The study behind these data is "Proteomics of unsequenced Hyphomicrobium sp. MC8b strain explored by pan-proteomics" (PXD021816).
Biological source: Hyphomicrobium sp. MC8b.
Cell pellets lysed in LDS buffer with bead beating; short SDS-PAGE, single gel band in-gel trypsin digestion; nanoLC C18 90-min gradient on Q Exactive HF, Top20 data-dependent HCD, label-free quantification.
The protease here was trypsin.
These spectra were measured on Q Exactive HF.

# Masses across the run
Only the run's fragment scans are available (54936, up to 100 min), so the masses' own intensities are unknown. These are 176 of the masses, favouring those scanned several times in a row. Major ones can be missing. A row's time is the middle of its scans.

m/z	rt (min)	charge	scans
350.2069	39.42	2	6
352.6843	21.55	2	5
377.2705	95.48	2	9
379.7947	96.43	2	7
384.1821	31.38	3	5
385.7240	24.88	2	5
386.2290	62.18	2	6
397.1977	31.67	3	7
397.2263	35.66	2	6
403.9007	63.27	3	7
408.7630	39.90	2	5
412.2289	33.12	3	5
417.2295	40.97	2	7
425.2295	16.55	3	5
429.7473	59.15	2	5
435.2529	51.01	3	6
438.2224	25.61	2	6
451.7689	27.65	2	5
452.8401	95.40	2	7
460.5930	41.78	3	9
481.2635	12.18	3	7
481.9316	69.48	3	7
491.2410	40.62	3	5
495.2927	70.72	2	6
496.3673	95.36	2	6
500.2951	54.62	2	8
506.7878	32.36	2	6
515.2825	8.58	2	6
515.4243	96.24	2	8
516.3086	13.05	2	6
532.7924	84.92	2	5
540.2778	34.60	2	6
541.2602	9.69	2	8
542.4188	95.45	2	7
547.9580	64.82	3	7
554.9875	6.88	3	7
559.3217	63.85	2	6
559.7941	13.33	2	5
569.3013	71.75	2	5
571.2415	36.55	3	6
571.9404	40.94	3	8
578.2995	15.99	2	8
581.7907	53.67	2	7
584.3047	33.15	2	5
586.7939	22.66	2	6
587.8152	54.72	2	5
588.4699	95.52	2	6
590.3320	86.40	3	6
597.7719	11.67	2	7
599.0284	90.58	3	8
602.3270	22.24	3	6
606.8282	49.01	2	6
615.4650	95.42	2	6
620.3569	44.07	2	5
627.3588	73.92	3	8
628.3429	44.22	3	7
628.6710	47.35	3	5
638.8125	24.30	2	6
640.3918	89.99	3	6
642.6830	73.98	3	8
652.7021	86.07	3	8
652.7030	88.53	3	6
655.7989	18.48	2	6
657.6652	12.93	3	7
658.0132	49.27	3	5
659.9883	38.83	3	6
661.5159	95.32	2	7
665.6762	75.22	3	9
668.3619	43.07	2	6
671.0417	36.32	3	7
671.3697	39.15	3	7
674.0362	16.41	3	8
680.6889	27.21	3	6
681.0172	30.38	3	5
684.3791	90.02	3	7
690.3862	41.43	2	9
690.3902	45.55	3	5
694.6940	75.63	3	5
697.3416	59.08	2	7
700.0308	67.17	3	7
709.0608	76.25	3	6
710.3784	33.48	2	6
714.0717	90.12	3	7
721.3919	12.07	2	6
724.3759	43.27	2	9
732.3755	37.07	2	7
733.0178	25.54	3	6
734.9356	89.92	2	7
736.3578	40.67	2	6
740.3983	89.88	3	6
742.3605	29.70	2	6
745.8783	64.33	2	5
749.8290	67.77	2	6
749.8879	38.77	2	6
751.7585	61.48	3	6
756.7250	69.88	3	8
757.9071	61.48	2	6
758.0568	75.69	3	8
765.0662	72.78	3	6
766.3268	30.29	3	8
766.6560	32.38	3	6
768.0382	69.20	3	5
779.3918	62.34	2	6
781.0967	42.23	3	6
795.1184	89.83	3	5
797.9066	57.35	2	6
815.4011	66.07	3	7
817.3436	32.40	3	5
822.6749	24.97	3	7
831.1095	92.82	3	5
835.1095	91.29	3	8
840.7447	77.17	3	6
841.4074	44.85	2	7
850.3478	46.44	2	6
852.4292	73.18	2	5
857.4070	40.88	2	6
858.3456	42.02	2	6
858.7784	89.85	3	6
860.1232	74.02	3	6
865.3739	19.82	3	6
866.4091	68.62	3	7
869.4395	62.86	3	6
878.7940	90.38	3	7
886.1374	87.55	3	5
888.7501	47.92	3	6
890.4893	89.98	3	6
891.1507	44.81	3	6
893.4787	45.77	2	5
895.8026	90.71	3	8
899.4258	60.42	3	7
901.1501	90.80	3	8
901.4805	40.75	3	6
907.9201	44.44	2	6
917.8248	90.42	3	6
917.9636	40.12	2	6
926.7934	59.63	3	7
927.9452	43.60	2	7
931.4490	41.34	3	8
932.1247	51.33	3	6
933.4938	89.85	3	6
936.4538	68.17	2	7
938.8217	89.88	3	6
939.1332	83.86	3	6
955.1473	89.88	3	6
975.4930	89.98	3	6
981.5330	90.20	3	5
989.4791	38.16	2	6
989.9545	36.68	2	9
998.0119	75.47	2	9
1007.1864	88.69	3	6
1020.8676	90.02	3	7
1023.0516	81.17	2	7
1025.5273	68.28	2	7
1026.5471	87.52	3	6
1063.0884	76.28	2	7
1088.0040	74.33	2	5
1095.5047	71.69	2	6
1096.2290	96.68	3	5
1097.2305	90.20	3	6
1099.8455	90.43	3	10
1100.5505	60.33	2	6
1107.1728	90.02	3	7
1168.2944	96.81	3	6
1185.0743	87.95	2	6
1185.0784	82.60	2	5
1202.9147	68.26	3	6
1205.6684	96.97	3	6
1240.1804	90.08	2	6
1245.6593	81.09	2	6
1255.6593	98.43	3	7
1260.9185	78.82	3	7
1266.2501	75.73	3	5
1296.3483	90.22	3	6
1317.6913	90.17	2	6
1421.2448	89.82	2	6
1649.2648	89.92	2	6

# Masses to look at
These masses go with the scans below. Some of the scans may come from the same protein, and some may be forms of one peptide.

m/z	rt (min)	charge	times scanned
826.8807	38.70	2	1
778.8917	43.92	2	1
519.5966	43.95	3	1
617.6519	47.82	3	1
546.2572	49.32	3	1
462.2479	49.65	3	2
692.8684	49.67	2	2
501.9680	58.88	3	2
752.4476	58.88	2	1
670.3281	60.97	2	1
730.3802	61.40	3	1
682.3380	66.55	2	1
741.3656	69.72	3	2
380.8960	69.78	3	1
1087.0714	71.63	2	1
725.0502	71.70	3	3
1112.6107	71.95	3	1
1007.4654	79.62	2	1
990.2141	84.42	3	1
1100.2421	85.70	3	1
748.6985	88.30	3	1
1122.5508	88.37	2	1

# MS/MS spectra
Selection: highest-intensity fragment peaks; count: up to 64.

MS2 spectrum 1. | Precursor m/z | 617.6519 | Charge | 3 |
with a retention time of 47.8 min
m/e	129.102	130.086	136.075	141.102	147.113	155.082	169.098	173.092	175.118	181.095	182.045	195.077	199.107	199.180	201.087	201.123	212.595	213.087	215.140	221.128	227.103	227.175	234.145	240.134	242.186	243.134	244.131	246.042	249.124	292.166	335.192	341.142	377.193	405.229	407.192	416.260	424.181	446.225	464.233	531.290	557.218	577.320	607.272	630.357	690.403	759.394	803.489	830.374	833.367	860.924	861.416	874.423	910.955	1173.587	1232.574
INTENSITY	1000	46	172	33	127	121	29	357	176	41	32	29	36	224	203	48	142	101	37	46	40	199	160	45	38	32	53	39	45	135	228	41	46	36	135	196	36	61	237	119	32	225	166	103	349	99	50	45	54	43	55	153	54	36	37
Peak identities: no assignments
Suggested sequence: no reliable match

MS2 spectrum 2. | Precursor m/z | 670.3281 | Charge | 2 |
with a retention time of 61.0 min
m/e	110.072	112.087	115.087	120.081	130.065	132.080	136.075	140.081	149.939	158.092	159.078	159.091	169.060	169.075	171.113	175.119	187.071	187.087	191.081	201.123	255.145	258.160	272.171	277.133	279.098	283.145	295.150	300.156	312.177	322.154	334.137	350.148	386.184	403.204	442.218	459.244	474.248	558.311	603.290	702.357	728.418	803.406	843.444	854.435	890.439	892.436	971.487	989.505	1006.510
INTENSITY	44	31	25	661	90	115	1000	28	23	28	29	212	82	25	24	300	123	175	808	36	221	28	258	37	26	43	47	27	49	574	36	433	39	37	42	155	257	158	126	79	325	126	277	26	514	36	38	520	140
Peak identities:
m/z 110.07: immonium H
m/z 112.09: immonium R-NH3
m/z 120.08: immonium F
m/z 136.08: immonium Y
m/z 158.09: y1-NH3
m/z 159.08: a2
m/z 169.06: b2-H2O
m/z 171.11: int GI
m/z 175.12: y1
m/z 187.07: b2
m/z 279.10: int YD
m/z 295.15: y2-NH3
m/z 312.18: y2
m/z 334.14: b3
m/z 442.22: y3-NH3
m/z 459.24: y3
m/z 558.31: y4
m/z 728.42: y6
m/z 843.44: y7
m/z 1006.51: y8
Suggested sequence: EGFYDGIVFHR (confidence 0.98)
Probably co-isolated: YWVSTVEAMPR (2+, m/z 669.83): y2 272.17, b2 350.15, y4 474.25, y5 603.29, y6 702.36, y7 803.41, y8 890.44, y9 989.51

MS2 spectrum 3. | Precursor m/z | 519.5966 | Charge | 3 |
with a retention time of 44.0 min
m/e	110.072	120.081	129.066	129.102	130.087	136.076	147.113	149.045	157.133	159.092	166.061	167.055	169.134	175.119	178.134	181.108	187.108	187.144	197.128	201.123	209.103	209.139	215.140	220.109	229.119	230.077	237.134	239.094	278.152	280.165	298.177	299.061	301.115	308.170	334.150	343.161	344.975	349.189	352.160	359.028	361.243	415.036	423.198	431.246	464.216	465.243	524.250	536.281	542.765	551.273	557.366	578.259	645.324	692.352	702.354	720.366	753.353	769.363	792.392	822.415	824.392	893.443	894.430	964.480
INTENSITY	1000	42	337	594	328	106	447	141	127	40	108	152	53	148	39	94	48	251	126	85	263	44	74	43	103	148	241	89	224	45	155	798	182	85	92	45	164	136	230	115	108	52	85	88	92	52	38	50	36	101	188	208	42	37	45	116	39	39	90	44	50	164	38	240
Peak identities:
m/z 110.07: immonium H
m/z 129.07: b2
m/z 129.10: y1-H2O
m/z 130.09: y1-NH3
m/z 147.11: y1
m/z 278.15: y2
m/z 301.12: int NDA
m/z 308.17: int VHA
m/z 343.16: int IND
m/z 349.19: y3
m/z 352.16: int DVH
m/z 423.20: int DVHA
m/z 464.22: y4
m/z 465.24: int LDVH
m/z 542.77: y10-NH3++
m/z 551.27: y10++
m/z 578.26: y5
m/z 792.39: y7
m/z 893.44: y8
m/z 964.48: y9
Suggested sequence: GALDVHATTINDAMK (confidence 0.99)

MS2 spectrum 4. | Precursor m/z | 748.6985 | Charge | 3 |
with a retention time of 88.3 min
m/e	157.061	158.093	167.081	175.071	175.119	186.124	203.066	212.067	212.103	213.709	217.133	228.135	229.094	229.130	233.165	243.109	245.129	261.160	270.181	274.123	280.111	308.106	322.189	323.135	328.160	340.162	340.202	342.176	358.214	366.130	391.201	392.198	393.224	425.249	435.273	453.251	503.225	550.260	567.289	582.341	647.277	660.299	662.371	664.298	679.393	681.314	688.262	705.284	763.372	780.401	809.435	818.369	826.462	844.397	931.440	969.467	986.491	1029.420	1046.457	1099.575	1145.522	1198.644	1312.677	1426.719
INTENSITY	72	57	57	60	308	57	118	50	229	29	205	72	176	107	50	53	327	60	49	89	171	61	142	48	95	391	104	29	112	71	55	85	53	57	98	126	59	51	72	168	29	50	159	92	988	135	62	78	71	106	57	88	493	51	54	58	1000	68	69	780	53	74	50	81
Peak identities: no assignments
Suggested sequence: no peptide assigned

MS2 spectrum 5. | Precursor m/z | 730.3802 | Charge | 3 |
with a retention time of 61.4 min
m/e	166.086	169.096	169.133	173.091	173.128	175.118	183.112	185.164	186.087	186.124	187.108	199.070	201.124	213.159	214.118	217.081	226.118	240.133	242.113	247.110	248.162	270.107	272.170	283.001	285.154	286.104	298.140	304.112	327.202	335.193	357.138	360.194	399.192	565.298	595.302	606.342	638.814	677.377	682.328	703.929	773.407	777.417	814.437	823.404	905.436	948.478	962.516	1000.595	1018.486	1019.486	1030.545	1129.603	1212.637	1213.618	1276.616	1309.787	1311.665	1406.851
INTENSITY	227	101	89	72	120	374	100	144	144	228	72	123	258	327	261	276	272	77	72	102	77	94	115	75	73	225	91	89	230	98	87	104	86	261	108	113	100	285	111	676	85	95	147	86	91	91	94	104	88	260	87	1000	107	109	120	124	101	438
Peak identities:
m/z 173.13: a2
m/z 183.11: b2-H2O
m/z 201.12: b2
m/z 248.16: y2
m/z 285.15: int ANV
m/z 286.10: int SDT-H2O
m/z 298.14: b3-H2O
m/z 304.11: int SDT
m/z 327.20: int NVL
m/z 335.19: y3
m/z 360.19: int LVM[Oxidation]
m/z 399.19: b4-H2O
m/z 565.30: y11++
m/z 595.30: int PAFHAA
m/z 606.34: y6
m/z 638.81: y12++
m/z 677.38: y7
m/z 814.44: b8
m/z 1129.60: y11
m/z 1212.64: y12-CH4SO
m/z 1276.62: y12
Suggested sequence: LSDTANVLVM[Oxidation]PAFHAASISTK (confidence 0.90)

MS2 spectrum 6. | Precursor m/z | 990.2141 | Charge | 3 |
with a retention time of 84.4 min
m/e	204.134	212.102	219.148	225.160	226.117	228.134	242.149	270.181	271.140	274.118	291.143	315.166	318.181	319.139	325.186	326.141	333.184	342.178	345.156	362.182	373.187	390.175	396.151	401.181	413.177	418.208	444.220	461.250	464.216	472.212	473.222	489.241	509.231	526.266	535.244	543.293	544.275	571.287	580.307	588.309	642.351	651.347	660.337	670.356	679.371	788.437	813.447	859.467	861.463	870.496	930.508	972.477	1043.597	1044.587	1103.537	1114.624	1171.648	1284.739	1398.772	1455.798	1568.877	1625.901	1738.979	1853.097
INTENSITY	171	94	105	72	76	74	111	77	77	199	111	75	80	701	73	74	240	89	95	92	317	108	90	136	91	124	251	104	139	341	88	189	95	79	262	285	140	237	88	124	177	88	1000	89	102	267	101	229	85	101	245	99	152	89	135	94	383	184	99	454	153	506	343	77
Peak identities:
m/z 204.13: y2
m/z 228.13: int NL
m/z 242.15: int LGA
m/z 270.18: int VAV
m/z 291.14: a3
m/z 315.17: y3-H2O
m/z 318.18: int FVA
m/z 319.14: b3
m/z 342.18: int GLGN
m/z 401.18: b4-NH3
m/z 418.21: b4
m/z 461.25: a5
m/z 464.22: y4
m/z 472.21: b5-NH3
m/z 489.24: b5
m/z 571.29: b6-NH3
m/z 588.31: b6
m/z 660.34: y6
m/z 670.36: b7-NH3
m/z 788.44: y7
m/z 813.45: y17++
m/z 859.47: y8
m/z 930.51: y9
m/z 1043.60: y10
m/z 1114.62: y11
m/z 1171.65: y12
m/z 1284.74: y13
m/z 1398.77: y14
m/z 1455.80: y15
m/z 1568.88: y16
m/z 1625.90: y17
m/z 1738.98: y18
Suggested sequence: GNFVAVVSNGTAILGLGNLGALAAKPVMEGK (confidence 0.98)

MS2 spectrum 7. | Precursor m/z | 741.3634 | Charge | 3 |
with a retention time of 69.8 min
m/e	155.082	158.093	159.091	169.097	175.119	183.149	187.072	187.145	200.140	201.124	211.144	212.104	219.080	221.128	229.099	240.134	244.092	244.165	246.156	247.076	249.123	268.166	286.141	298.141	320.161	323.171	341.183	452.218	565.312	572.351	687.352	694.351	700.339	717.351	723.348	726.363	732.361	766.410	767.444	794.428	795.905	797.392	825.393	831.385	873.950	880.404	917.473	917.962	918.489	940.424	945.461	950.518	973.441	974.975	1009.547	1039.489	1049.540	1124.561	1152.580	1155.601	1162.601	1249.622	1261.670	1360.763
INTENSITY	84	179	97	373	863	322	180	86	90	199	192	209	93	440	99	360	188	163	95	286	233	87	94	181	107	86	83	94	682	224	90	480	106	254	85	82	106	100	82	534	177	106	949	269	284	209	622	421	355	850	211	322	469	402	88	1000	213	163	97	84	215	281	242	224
Peak identities:
m/z 158.09: y1-NH3
m/z 175.12: y1
m/z 183.15: int PI-CO
m/z 187.07: int EG
m/z 211.14: int PI
m/z 212.10: int NP
m/z 219.08: int MD-CO
m/z 246.16: y2
m/z 247.08: int MD
m/z 320.16: int GYV
m/z 565.31: y5
m/z 694.35: y6
m/z 795.91: y14++
m/z 825.39: y7
m/z 873.95: y16++
m/z 917.47: y17++
m/z 940.42: y8
m/z 945.46: a10
m/z 973.44: b10
m/z 974.98: y18++
m/z 1039.49: y9
m/z 1152.58: y10
m/z 1249.62: y11
Suggested sequence: AAMDSGVARNPIVDMEGYVAR (confidence 0.99)

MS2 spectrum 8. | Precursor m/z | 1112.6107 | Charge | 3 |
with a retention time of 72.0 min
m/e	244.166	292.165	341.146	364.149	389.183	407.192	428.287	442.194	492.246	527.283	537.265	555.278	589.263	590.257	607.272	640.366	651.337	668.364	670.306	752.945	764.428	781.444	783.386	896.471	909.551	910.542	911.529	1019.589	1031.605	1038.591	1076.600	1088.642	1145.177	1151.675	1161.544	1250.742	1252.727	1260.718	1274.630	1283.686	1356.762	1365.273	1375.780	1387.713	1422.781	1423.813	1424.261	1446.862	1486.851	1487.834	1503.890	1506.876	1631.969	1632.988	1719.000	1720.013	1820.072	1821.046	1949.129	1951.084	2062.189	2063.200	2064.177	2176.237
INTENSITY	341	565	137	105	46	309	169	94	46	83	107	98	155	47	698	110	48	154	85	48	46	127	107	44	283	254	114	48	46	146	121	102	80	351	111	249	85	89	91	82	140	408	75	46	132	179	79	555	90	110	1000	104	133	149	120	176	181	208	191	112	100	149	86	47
Peak identities: no assignments
Suggested sequence: no reliable match

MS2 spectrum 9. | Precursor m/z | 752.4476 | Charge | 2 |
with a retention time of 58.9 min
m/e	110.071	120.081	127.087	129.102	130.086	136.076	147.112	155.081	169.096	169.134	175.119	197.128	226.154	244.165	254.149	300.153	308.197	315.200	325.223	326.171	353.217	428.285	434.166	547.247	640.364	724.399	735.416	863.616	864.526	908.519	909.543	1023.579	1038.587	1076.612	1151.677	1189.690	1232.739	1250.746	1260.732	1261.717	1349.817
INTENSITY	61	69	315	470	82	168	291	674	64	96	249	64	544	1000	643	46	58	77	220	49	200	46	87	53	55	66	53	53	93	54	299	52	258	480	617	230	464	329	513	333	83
Peak identities:
m/z 127.09: a2
m/z 129.10: y1-H2O
m/z 130.09: y1-NH3
m/z 147.11: y1
m/z 155.08: b2
m/z 169.10: int AP
m/z 169.13: int PV-CO
m/z 197.13: int PV
m/z 226.15: a3
m/z 244.17: y2
m/z 254.15: b3
m/z 300.15: int DLA
m/z 315.20: y3
m/z 325.22: a4
m/z 326.17: int PDL
m/z 353.22: b4
m/z 428.29: y4
m/z 640.36: y6
m/z 864.53: b8
m/z 909.54: y8
m/z 1038.59: y9
m/z 1076.61: b10
m/z 1151.68: y10
m/z 1189.69: b11
m/z 1232.74: y11-H2O
m/z 1250.75: y11
m/z 1260.73: b12
m/z 1349.82: y12
Suggested sequence: GPVVIELRPDLAPK (confidence 0.99)

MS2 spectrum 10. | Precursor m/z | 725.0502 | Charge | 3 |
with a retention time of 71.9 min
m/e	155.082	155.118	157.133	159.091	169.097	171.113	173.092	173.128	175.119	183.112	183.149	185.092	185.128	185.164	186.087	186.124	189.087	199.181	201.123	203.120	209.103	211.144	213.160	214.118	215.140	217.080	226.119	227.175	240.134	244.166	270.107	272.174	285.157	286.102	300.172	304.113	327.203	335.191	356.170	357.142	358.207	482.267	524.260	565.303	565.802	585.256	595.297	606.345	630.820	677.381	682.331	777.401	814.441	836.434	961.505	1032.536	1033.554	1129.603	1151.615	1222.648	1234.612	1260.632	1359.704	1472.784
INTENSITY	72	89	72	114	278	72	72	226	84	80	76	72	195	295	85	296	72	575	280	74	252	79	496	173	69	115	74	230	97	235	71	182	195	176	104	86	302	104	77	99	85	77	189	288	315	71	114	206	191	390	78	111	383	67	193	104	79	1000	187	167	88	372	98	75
Against scan 5, the neutral mass is about 15.99 Da lighter. The peaks in common include that scan's b2, b8, y3, y6, y7, y11 and y11++. Shifted by that mass, divided by the ion's charge: scan 5's y12 to 1260.63, y12++ to 630.82.
Peak identities:
m/z 159.09: y3-H2O++
m/z 173.13: a2
m/z 183.11: b2-H2O
m/z 201.12: b2
m/z 285.16: int ANV
m/z 286.10: int SDT-H2O
m/z 304.11: int SDT
m/z 327.20: int NVL
m/z 335.19: y3
m/z 356.17: int AFH
m/z 524.26: int PAFHA
m/z 565.30: y11++
m/z 565.80: y11++ iso1
m/z 585.26: b6-NH3
m/z 595.30: int PAFHAA
m/z 606.35: y6
m/z 630.82: y12++
m/z 677.38: y7
m/z 814.44: b8
m/z 961.51: y9
m/z 1032.54: y10
m/z 1129.60: y11
m/z 1260.63: y12
m/z 1359.70: b13
m/z 1472.78: y14
Suggested sequence: LSDTANVLVMPAFHAASISTK (confidence 0.99)

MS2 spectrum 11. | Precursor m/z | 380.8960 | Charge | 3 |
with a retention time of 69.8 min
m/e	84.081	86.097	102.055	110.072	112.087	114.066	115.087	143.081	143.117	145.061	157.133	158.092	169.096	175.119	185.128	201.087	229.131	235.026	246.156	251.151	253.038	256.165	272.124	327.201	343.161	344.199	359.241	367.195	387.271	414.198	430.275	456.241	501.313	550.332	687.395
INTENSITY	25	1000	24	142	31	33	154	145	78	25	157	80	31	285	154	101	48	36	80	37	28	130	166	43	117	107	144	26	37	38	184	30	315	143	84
Peak identities:
m/z 86.10: immonium L/I
m/z 102.06: immonium E
m/z 112.09: immonium R-NH3
m/z 115.09: int AA-CO
m/z 143.08: int AA
m/z 157.13: a2
m/z 158.09: y1-NH3
m/z 175.12: y1
m/z 185.13: b2
m/z 201.09: int AE
m/z 229.13: y2-NH3
m/z 246.16: y2
m/z 256.17: b3
m/z 272.12: int AAE
m/z 327.20: b4
m/z 343.16: int AAAE
m/z 359.24: y3
m/z 430.28: y4
m/z 456.24: b5
m/z 501.31: y5
Suggested sequence: IAAAEAIAALAR (confidence 0.99)

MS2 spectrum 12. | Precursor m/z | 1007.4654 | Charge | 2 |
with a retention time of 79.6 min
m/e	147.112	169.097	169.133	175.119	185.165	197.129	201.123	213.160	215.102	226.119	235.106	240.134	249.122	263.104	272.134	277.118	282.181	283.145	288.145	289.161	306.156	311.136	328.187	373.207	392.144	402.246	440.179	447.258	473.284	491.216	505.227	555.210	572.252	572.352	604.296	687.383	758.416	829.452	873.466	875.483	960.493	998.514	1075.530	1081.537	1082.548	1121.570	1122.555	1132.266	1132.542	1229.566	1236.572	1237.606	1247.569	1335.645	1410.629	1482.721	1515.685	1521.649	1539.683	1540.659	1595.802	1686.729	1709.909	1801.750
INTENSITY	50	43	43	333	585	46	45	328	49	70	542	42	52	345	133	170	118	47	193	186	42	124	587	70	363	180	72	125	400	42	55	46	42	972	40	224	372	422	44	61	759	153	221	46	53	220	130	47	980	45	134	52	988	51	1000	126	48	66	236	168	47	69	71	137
Peak identities:
m/z 175.12: y1
m/z 185.17: a2
m/z 213.16: b2
m/z 215.10: int VD
m/z 235.11: int DF-CO
m/z 249.12: int FE-CO
m/z 263.10: int DF
m/z 272.13: y2-NH3
m/z 277.12: int FE
m/z 289.16: y2
m/z 328.19: b3
m/z 392.14: int DFE
m/z 402.25: y3
m/z 440.18: int FEY
m/z 473.28: y4
m/z 491.22: int VDFE
m/z 555.21: int DFEY
m/z 572.35: y5
m/z 604.30: b5
m/z 687.38: y6
m/z 758.42: y7
m/z 829.45: y8
m/z 960.49: y9
m/z 1075.53: y10
m/z 1132.54: y11
m/z 1229.57: y12-H2O
m/z 1247.57: y12
m/z 1410.63: y13
m/z 1521.65: y14-H2O
m/z 1539.68: y14
m/z 1686.73: y15
m/z 1801.75: y16
Suggested sequence: LVDFEYDGDMAADVALNR (confidence 0.99)

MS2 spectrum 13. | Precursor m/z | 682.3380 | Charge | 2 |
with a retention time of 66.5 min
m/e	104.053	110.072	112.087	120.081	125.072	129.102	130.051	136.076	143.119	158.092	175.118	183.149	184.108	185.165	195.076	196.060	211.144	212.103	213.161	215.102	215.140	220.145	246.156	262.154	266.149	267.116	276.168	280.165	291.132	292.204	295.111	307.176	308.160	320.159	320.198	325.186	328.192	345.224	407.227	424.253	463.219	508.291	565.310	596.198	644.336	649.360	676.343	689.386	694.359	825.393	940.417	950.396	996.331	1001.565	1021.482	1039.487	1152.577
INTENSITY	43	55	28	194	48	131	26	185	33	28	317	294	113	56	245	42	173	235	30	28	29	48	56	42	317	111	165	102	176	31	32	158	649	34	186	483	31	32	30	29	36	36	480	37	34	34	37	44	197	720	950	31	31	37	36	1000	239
Compared with scan 7, the neutral mass is about 858.41 Da lighter. Shared peaks include that scan's y1, y2, y5, y6, y7, y8, y9 and y10.
Peak identities:
m/z 104.05: immonium M
m/z 112.09: immonium R-NH3
m/z 136.08: immonium Y
m/z 158.09: y1-NH3
m/z 175.12: y1
m/z 183.15: int PI-CO
m/z 184.11: a2
m/z 185.17: int IV-CO
m/z 195.08: b2-NH3
m/z 211.14: int PI
m/z 212.10: b2
m/z 213.16: int IV
m/z 215.10: int VD
m/z 246.16: y2
m/z 307.18: b3-H2O
m/z 308.16: b3-NH3
m/z 320.16: int GYV
m/z 325.19: b3
m/z 345.22: y3
m/z 407.23: b4-NH3
m/z 424.25: b4
m/z 508.29: y4
m/z 565.31: y5
m/z 676.34: y6-H2O
m/z 694.36: y6
m/z 825.39: y7
m/z 940.42: y8
m/z 1021.48: y9-H2O
m/z 1039.49: y9
m/z 1152.58: y10
Suggested sequence: NPIVDMEGYVAR (confidence 0.99)

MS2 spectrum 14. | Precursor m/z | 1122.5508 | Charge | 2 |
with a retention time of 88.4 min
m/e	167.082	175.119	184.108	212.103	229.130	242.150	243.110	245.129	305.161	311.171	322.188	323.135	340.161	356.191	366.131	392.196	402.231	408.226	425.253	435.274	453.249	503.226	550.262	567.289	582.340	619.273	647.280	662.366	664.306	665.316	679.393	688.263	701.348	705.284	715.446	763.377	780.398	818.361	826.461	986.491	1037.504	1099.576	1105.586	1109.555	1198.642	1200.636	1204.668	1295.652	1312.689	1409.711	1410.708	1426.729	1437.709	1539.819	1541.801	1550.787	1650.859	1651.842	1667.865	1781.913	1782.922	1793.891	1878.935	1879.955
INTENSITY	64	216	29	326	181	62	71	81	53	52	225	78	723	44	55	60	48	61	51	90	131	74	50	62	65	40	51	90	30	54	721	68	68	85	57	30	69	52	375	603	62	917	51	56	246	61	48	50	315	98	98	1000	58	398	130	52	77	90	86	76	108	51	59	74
Peak identities:
m/z 175.12: y1
m/z 305.16: y2-NH3
m/z 322.19: y2
m/z 340.16: int PNQ
m/z 366.13: b3
m/z 392.20: int FPF
m/z 408.23: int FIF
m/z 435.27: y3
m/z 503.23: int YPNQ
m/z 582.34: y4
m/z 662.37: y5-NH3
m/z 679.39: y5
m/z 688.26: b6-NH3
m/z 705.28: b6
m/z 826.46: y6
m/z 1539.82: y12
m/z 1650.86: y13-NH3
m/z 1667.87: y13
m/z 1781.91: y14
m/z 1782.92: y14 iso1
Suggested sequence: SDYPNQVNNVLC[Propionamide]FPFIFR (confidence 0.65)

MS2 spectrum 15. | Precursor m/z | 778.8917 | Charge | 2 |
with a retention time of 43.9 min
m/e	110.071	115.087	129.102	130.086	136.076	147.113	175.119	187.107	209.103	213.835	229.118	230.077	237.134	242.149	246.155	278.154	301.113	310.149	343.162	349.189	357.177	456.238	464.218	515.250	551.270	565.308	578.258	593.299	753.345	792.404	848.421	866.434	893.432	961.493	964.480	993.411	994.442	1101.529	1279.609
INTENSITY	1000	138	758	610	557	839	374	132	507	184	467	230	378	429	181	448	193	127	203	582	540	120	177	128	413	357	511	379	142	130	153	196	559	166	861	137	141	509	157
The same neutral mass as scan 3, at another charge and at about the same time. The peaks in common include that scan's y2, y3, y4, y5, y7, y8, y9 and y10++.
Peak identities:
m/z 110.07: immonium H
m/z 129.10: y1-H2O
m/z 130.09: y1-NH3
m/z 147.11: y1
m/z 209.10: int HA
m/z 229.12: int LD
m/z 230.08: int ND
m/z 237.13: int VH
m/z 242.15: b3
m/z 278.15: y2
m/z 301.11: int NDA
m/z 310.15: int HAT
m/z 343.16: int IND
m/z 349.19: y3
m/z 357.18: b4
m/z 456.24: b5
m/z 464.22: y4
m/z 551.27: y10++
m/z 565.31: a6
m/z 578.26: y5
m/z 593.30: b6
m/z 792.40: y7
m/z 848.42: b9-H2O
m/z 866.43: b9
m/z 893.43: y8
m/z 961.49: b10-H2O
m/z 964.48: y9
m/z 1101.53: y10
m/z 1279.61: b13
Suggested sequence: GALDVHATTINDAMK (confidence 0.99)

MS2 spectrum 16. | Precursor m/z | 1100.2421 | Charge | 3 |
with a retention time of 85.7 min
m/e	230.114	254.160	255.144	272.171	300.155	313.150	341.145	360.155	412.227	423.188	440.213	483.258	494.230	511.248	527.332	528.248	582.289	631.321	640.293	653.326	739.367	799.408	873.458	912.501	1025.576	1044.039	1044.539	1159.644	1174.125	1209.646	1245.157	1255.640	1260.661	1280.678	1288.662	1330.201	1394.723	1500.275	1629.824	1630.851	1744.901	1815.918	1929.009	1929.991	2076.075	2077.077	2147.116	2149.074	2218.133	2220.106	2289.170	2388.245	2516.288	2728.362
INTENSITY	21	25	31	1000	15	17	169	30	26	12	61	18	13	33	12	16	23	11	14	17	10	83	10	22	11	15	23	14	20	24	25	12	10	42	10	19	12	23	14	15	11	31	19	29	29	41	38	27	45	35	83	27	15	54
Peak identities:
m/z 254.16: y2-H2O
m/z 255.14: y2-NH3
m/z 272.17: y2
m/z 300.16: b3
m/z 360.16: int PFD
m/z 494.23: b5-H2O
m/z 528.25: int PAPFD
m/z 631.32: y5
m/z 799.41: y7
m/z 912.50: y8
m/z 1025.58: y9
m/z 1044.04: y19++
m/z 1044.54: y19++ iso1
m/z 1174.13: y21++
m/z 1209.65: y22++
m/z 1245.16: y23++
m/z 1280.68: y24++
m/z 1330.20: y25++
m/z 1500.28: y28++
m/z 1629.82: y15-H2O
m/z 1630.85: y15-NH3
m/z 1744.90: y16
Suggested sequence: AEVPDKVAAAFLGERPTFGPGYIIPAPFDPR (confidence 0.90)

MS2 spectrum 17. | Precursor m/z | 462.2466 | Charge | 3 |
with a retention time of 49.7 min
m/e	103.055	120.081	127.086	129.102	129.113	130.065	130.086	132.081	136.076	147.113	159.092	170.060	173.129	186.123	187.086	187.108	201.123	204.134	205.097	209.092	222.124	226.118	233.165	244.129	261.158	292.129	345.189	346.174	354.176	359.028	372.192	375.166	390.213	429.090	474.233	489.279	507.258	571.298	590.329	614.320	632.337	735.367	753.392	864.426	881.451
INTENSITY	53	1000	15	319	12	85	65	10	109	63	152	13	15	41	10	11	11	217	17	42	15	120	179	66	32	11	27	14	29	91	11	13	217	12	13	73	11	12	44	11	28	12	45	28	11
Peak identities:
m/z 120.08: immonium F
m/z 129.10: y1-H2O
m/z 130.09: y1-NH3
m/z 136.08: immonium Y
m/z 147.11: y1
m/z 159.09: immonium W
m/z 173.13: int TV-CO
m/z 186.12: y2-H2O
m/z 187.11: y2-NH3
m/z 201.12: int TV
m/z 204.13: y2
m/z 233.17: a2
m/z 244.13: b4-NH3++
m/z 261.16: b2
m/z 292.13: int QY
m/z 390.21: y3
m/z 489.28: y4
m/z 590.33: y5
m/z 632.34: b5
m/z 753.39: y6
m/z 864.43: y7-NH3
m/z 881.45: y7
Suggested sequence: FLDKQYTVWGK (confidence 0.99)

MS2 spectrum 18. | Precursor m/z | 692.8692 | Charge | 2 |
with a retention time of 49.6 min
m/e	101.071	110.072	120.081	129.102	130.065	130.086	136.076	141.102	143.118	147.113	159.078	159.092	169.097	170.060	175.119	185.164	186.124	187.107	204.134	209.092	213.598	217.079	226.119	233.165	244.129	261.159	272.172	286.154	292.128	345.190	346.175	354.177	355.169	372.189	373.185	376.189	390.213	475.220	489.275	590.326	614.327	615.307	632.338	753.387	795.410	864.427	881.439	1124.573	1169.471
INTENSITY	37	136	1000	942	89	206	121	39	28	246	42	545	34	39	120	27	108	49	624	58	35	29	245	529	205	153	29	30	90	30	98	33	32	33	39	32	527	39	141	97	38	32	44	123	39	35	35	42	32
Same neutral mass as scan 17, at another charge and at about the same time. The peaks in common include scan 17's b5, y1, y2, y3, y4, y5, y6 and y7.
Peak identities:
m/z 101.07: immonium Q
m/z 120.08: immonium F
m/z 129.10: y1-H2O
m/z 130.09: y1-NH3
m/z 136.08: immonium Y
m/z 147.11: y1
m/z 159.09: immonium W
m/z 186.12: y2-H2O
m/z 187.11: y2-NH3
m/z 204.13: y2
m/z 233.17: a2
m/z 244.13: int DK
m/z 261.16: b2
m/z 286.15: int VW
m/z 292.13: int QY
m/z 372.19: int DKQ
m/z 373.19: y3-NH3
m/z 376.19: b3
m/z 390.21: y3
m/z 489.28: y4
m/z 590.33: y5
m/z 614.33: b5-H2O
m/z 615.31: b5-NH3
m/z 632.34: b5
m/z 753.39: y6
m/z 795.41: b6
m/z 864.43: y7-NH3
m/z 881.44: y7
m/z 1124.57: y9
Suggested sequence: FLDKQYTVWGK (confidence 0.99)

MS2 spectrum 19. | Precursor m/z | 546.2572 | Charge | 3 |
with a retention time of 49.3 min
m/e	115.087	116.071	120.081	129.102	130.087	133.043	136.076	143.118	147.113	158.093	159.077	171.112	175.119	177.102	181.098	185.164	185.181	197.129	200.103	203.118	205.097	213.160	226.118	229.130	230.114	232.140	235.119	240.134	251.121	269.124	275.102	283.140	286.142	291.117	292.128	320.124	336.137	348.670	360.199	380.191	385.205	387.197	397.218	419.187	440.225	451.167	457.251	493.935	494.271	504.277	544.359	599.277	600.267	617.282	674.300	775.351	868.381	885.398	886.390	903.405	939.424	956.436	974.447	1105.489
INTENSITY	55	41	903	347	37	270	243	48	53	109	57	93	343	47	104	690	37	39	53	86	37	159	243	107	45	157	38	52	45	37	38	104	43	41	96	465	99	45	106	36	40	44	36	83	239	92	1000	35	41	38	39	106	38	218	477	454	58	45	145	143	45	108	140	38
Peak identities:
m/z 120.08: immonium F
m/z 133.04: immonium C(cam)
m/z 158.09: y1-NH3
m/z 159.08: int TG
m/z 175.12: y1
m/z 177.10: int GF-CO
m/z 185.16: a2
m/z 200.10: int AQ
m/z 205.10: int GF
m/z 213.16: b2
m/z 226.12: int PQ
m/z 229.13: y4++
m/z 230.11: int QT
m/z 232.14: y2
m/z 283.14: int PQG
m/z 286.14: int IDG
m/z 320.12: int DGF
m/z 336.14: int GFM
m/z 360.20: y3
m/z 385.21: b4
m/z 440.23: y4-NH3
m/z 451.17: int DGFM
m/z 457.25: y4
m/z 617.28: y5
m/z 674.30: y6
m/z 775.35: y7
m/z 885.40: y8-H2O
m/z 886.39: y8-NH3
m/z 903.41: y8
m/z 956.44: y9-H2O
m/z 974.45: y9
m/z 1105.49: y10
Suggested sequence: VIDGFMAQTGC[Carbamidomethyl]PQGR (confidence 0.99)

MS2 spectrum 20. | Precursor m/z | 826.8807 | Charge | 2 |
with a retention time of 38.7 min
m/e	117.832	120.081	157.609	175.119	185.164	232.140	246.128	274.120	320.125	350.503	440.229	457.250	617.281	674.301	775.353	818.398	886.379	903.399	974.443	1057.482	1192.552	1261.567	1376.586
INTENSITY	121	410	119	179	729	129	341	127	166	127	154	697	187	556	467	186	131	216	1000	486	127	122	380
Compared with scan 19, this peptide measures about 16.00 Da heavier. Shared peaks include scan 19's y1, y2, y4, y5, y6, y7, y8 and y9.
Peak identities:
m/z 120.08: immonium F
m/z 175.12: y1
m/z 185.16: a2
m/z 232.14: y2
m/z 320.13: int DGF
m/z 440.23: y4-NH3
m/z 457.25: y4
m/z 617.28: y5
m/z 674.30: y6
m/z 775.35: y7
m/z 886.38: y8-NH3
m/z 903.40: y8
m/z 974.44: y9
m/z 1057.48: y10-CH4SO
m/z 1261.57: y12-CH4SO
Suggested sequence: VIDGFM[Oxidation]AQTGC[Carbamidomethyl]PQGR (confidence 0.99)

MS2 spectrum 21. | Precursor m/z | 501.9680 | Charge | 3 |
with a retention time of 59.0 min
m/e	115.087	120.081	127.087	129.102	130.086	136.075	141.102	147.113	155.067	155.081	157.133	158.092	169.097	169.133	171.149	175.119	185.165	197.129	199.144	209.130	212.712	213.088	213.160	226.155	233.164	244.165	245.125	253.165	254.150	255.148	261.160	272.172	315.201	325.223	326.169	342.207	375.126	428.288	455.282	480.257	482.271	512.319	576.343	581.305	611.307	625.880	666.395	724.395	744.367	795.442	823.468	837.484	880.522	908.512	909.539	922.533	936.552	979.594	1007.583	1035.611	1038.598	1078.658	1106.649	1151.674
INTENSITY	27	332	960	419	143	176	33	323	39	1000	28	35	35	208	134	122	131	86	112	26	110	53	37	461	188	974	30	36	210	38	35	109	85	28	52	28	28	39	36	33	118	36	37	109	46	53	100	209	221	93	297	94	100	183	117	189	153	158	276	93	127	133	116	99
Same neutral mass as scan 9, at another charge and at about the same time. The peaks in common include scan 9's b3, y1, y2, y3, y4, y8, y9 and y10.
Peak identities:
m/z 127.09: a2
m/z 129.10: y1-H2O
m/z 130.09: y1-NH3
m/z 141.10: int AP-CO
m/z 147.11: y1
m/z 155.08: b2
m/z 169.10: int AP
m/z 169.13: int PV-CO
m/z 171.15: int VV-CO
m/z 185.17: int VI-CO
m/z 197.13: int PV
m/z 199.14: int VV
m/z 213.09: int PD
m/z 213.16: int VI
m/z 226.16: a3
m/z 244.17: y2
m/z 254.15: b3
m/z 315.20: y3
m/z 326.17: int PDL
m/z 428.29: y4
m/z 455.28: y8++
m/z 482.27: int LRPD
m/z 512.32: int IELR
m/z 576.34: y10++
m/z 625.88: y11++
m/z 666.40: y12-H2O++
m/z 909.54: y8
m/z 1038.60: y9
m/z 1151.67: y10
Suggested sequence: GPVVIELRPDLAPK (confidence 0.99)

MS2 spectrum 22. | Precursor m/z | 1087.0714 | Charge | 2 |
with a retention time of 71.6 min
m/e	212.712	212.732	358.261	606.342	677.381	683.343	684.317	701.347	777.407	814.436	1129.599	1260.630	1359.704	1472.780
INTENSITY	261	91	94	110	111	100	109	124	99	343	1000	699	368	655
The same neutral mass as scan 10, at another charge and at about the same time. Recurring here: that scan's b8, b13, y6, y7, y11, y12 and y14.
Peak identities:
m/z 606.34: y6
m/z 677.38: y7
m/z 683.34: b7-H2O
m/z 684.32: b7-NH3
m/z 701.35: b7
m/z 814.44: b8
m/z 1129.60: y11
m/z 1260.63: y12
m/z 1359.70: b13
m/z 1472.78: y14
Suggested sequence: LSDTANVLVMPAFHAASISTK (confidence 0.90)

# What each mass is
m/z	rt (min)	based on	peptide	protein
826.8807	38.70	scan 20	VIDGFM[Oxidation]AQTGC[Carbamidomethyl]PQGR	Peptidyl-prolyl cis-trans isomerase (N0B4I2)
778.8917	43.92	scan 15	GALDVHATTINDAMK	Allosteric NADP-dependent malic enzyme (A0A1I7NTR5)
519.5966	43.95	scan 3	GALDVHATTINDAMK	Allosteric NADP-dependent malic enzyme (A0A1I7NTR5)
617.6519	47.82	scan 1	not assigned	-
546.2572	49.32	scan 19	VIDGFMAQTGC[Carbamidomethyl]PQGR	Peptidyl-prolyl cis-trans isomerase (N0B4I2)
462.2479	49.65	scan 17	FLDKQYTVWGK	Peptidyl-prolyl cis-trans isomerase (N0B4I2)
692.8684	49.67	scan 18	FLDKQYTVWGK	Peptidyl-prolyl cis-trans isomerase (N0B4I2)
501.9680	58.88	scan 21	GPVVIELRPDLAPK	Peptidyl-prolyl cis-trans isomerase (N0B4I2)
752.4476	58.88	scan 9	GPVVIELRPDLAPK	Peptidyl-prolyl cis-trans isomerase (N0B4I2)
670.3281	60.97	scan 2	EGFYDGIVFHR	Peptidyl-prolyl cis-trans isomerase (N0B4I2)
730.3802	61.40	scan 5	LSDTANVLVM[Oxidation]PAFHAASISTK	Allosteric NADP-dependent malic enzyme (A0A1I7NTR5)
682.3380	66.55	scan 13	NPIVDMEGYVAR	Allosteric NADP-dependent malic enzyme (A0A1I7NTR5)
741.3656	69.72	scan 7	AAMDSGVARNPIVDMEGYVAR	Allosteric NADP-dependent malic enzyme (A0A1I7NTR5)
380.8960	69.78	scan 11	IAAAEAIAALAR	Allosteric NADP-dependent malic enzyme (A0A1I7NTR5)
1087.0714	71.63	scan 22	LSDTANVLVMPAFHAASISTK	Allosteric NADP-dependent malic enzyme (A0A1I7NTR5)
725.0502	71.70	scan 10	LSDTANVLVMPAFHAASISTK	Allosteric NADP-dependent malic enzyme (A0A1I7NTR5)
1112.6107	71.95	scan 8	not assigned	-
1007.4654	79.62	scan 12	LVDFEYDGDMAADVALNR	Allosteric NADP-dependent malic enzyme (A0A1I7NTR5)
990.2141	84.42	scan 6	GNFVAVVSNGTAILGLGNLGALAAKPVMEGK	Allosteric NADP-dependent malic enzyme (A0A1I7NTR5)
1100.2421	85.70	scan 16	AEVPDKVAAAFLGERPTFGPGYIIPAPFDPR	Allosteric NADP-dependent malic enzyme (A0A1I7NTR5)
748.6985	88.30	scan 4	not assigned	-
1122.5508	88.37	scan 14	SDYPNQVNNVLC[Propionamide]FPFIFR (uncertain)	Allosteric NADP-dependent malic enzyme (A0A1I7NTR5), if the peptide is right

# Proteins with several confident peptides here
- Scans 2, 9, 17, 18, 19, 20 and 21: 4 peptides of Peptidyl-prolyl cis-trans isomerase (HYPDE_33783, N0B4I2, Hyphomicrobium denitrificans). These scans cover residues 18-31, 42-67 and 115-125 of its 158 residues.
- Scans 3, 5, 6, 7, 10, 11, 12, 13, 15, 16 and 22: 8 peptides of Allosteric NADP-dependent malic enzyme (SAMN04488557_3471, A0A1I7NTR5, Hyphomicrobium facile). These scans cover residues 82-112, 347-404, 416-436, 673-690 and 701-721 of its 769 residues. Scan 14 may belong here too.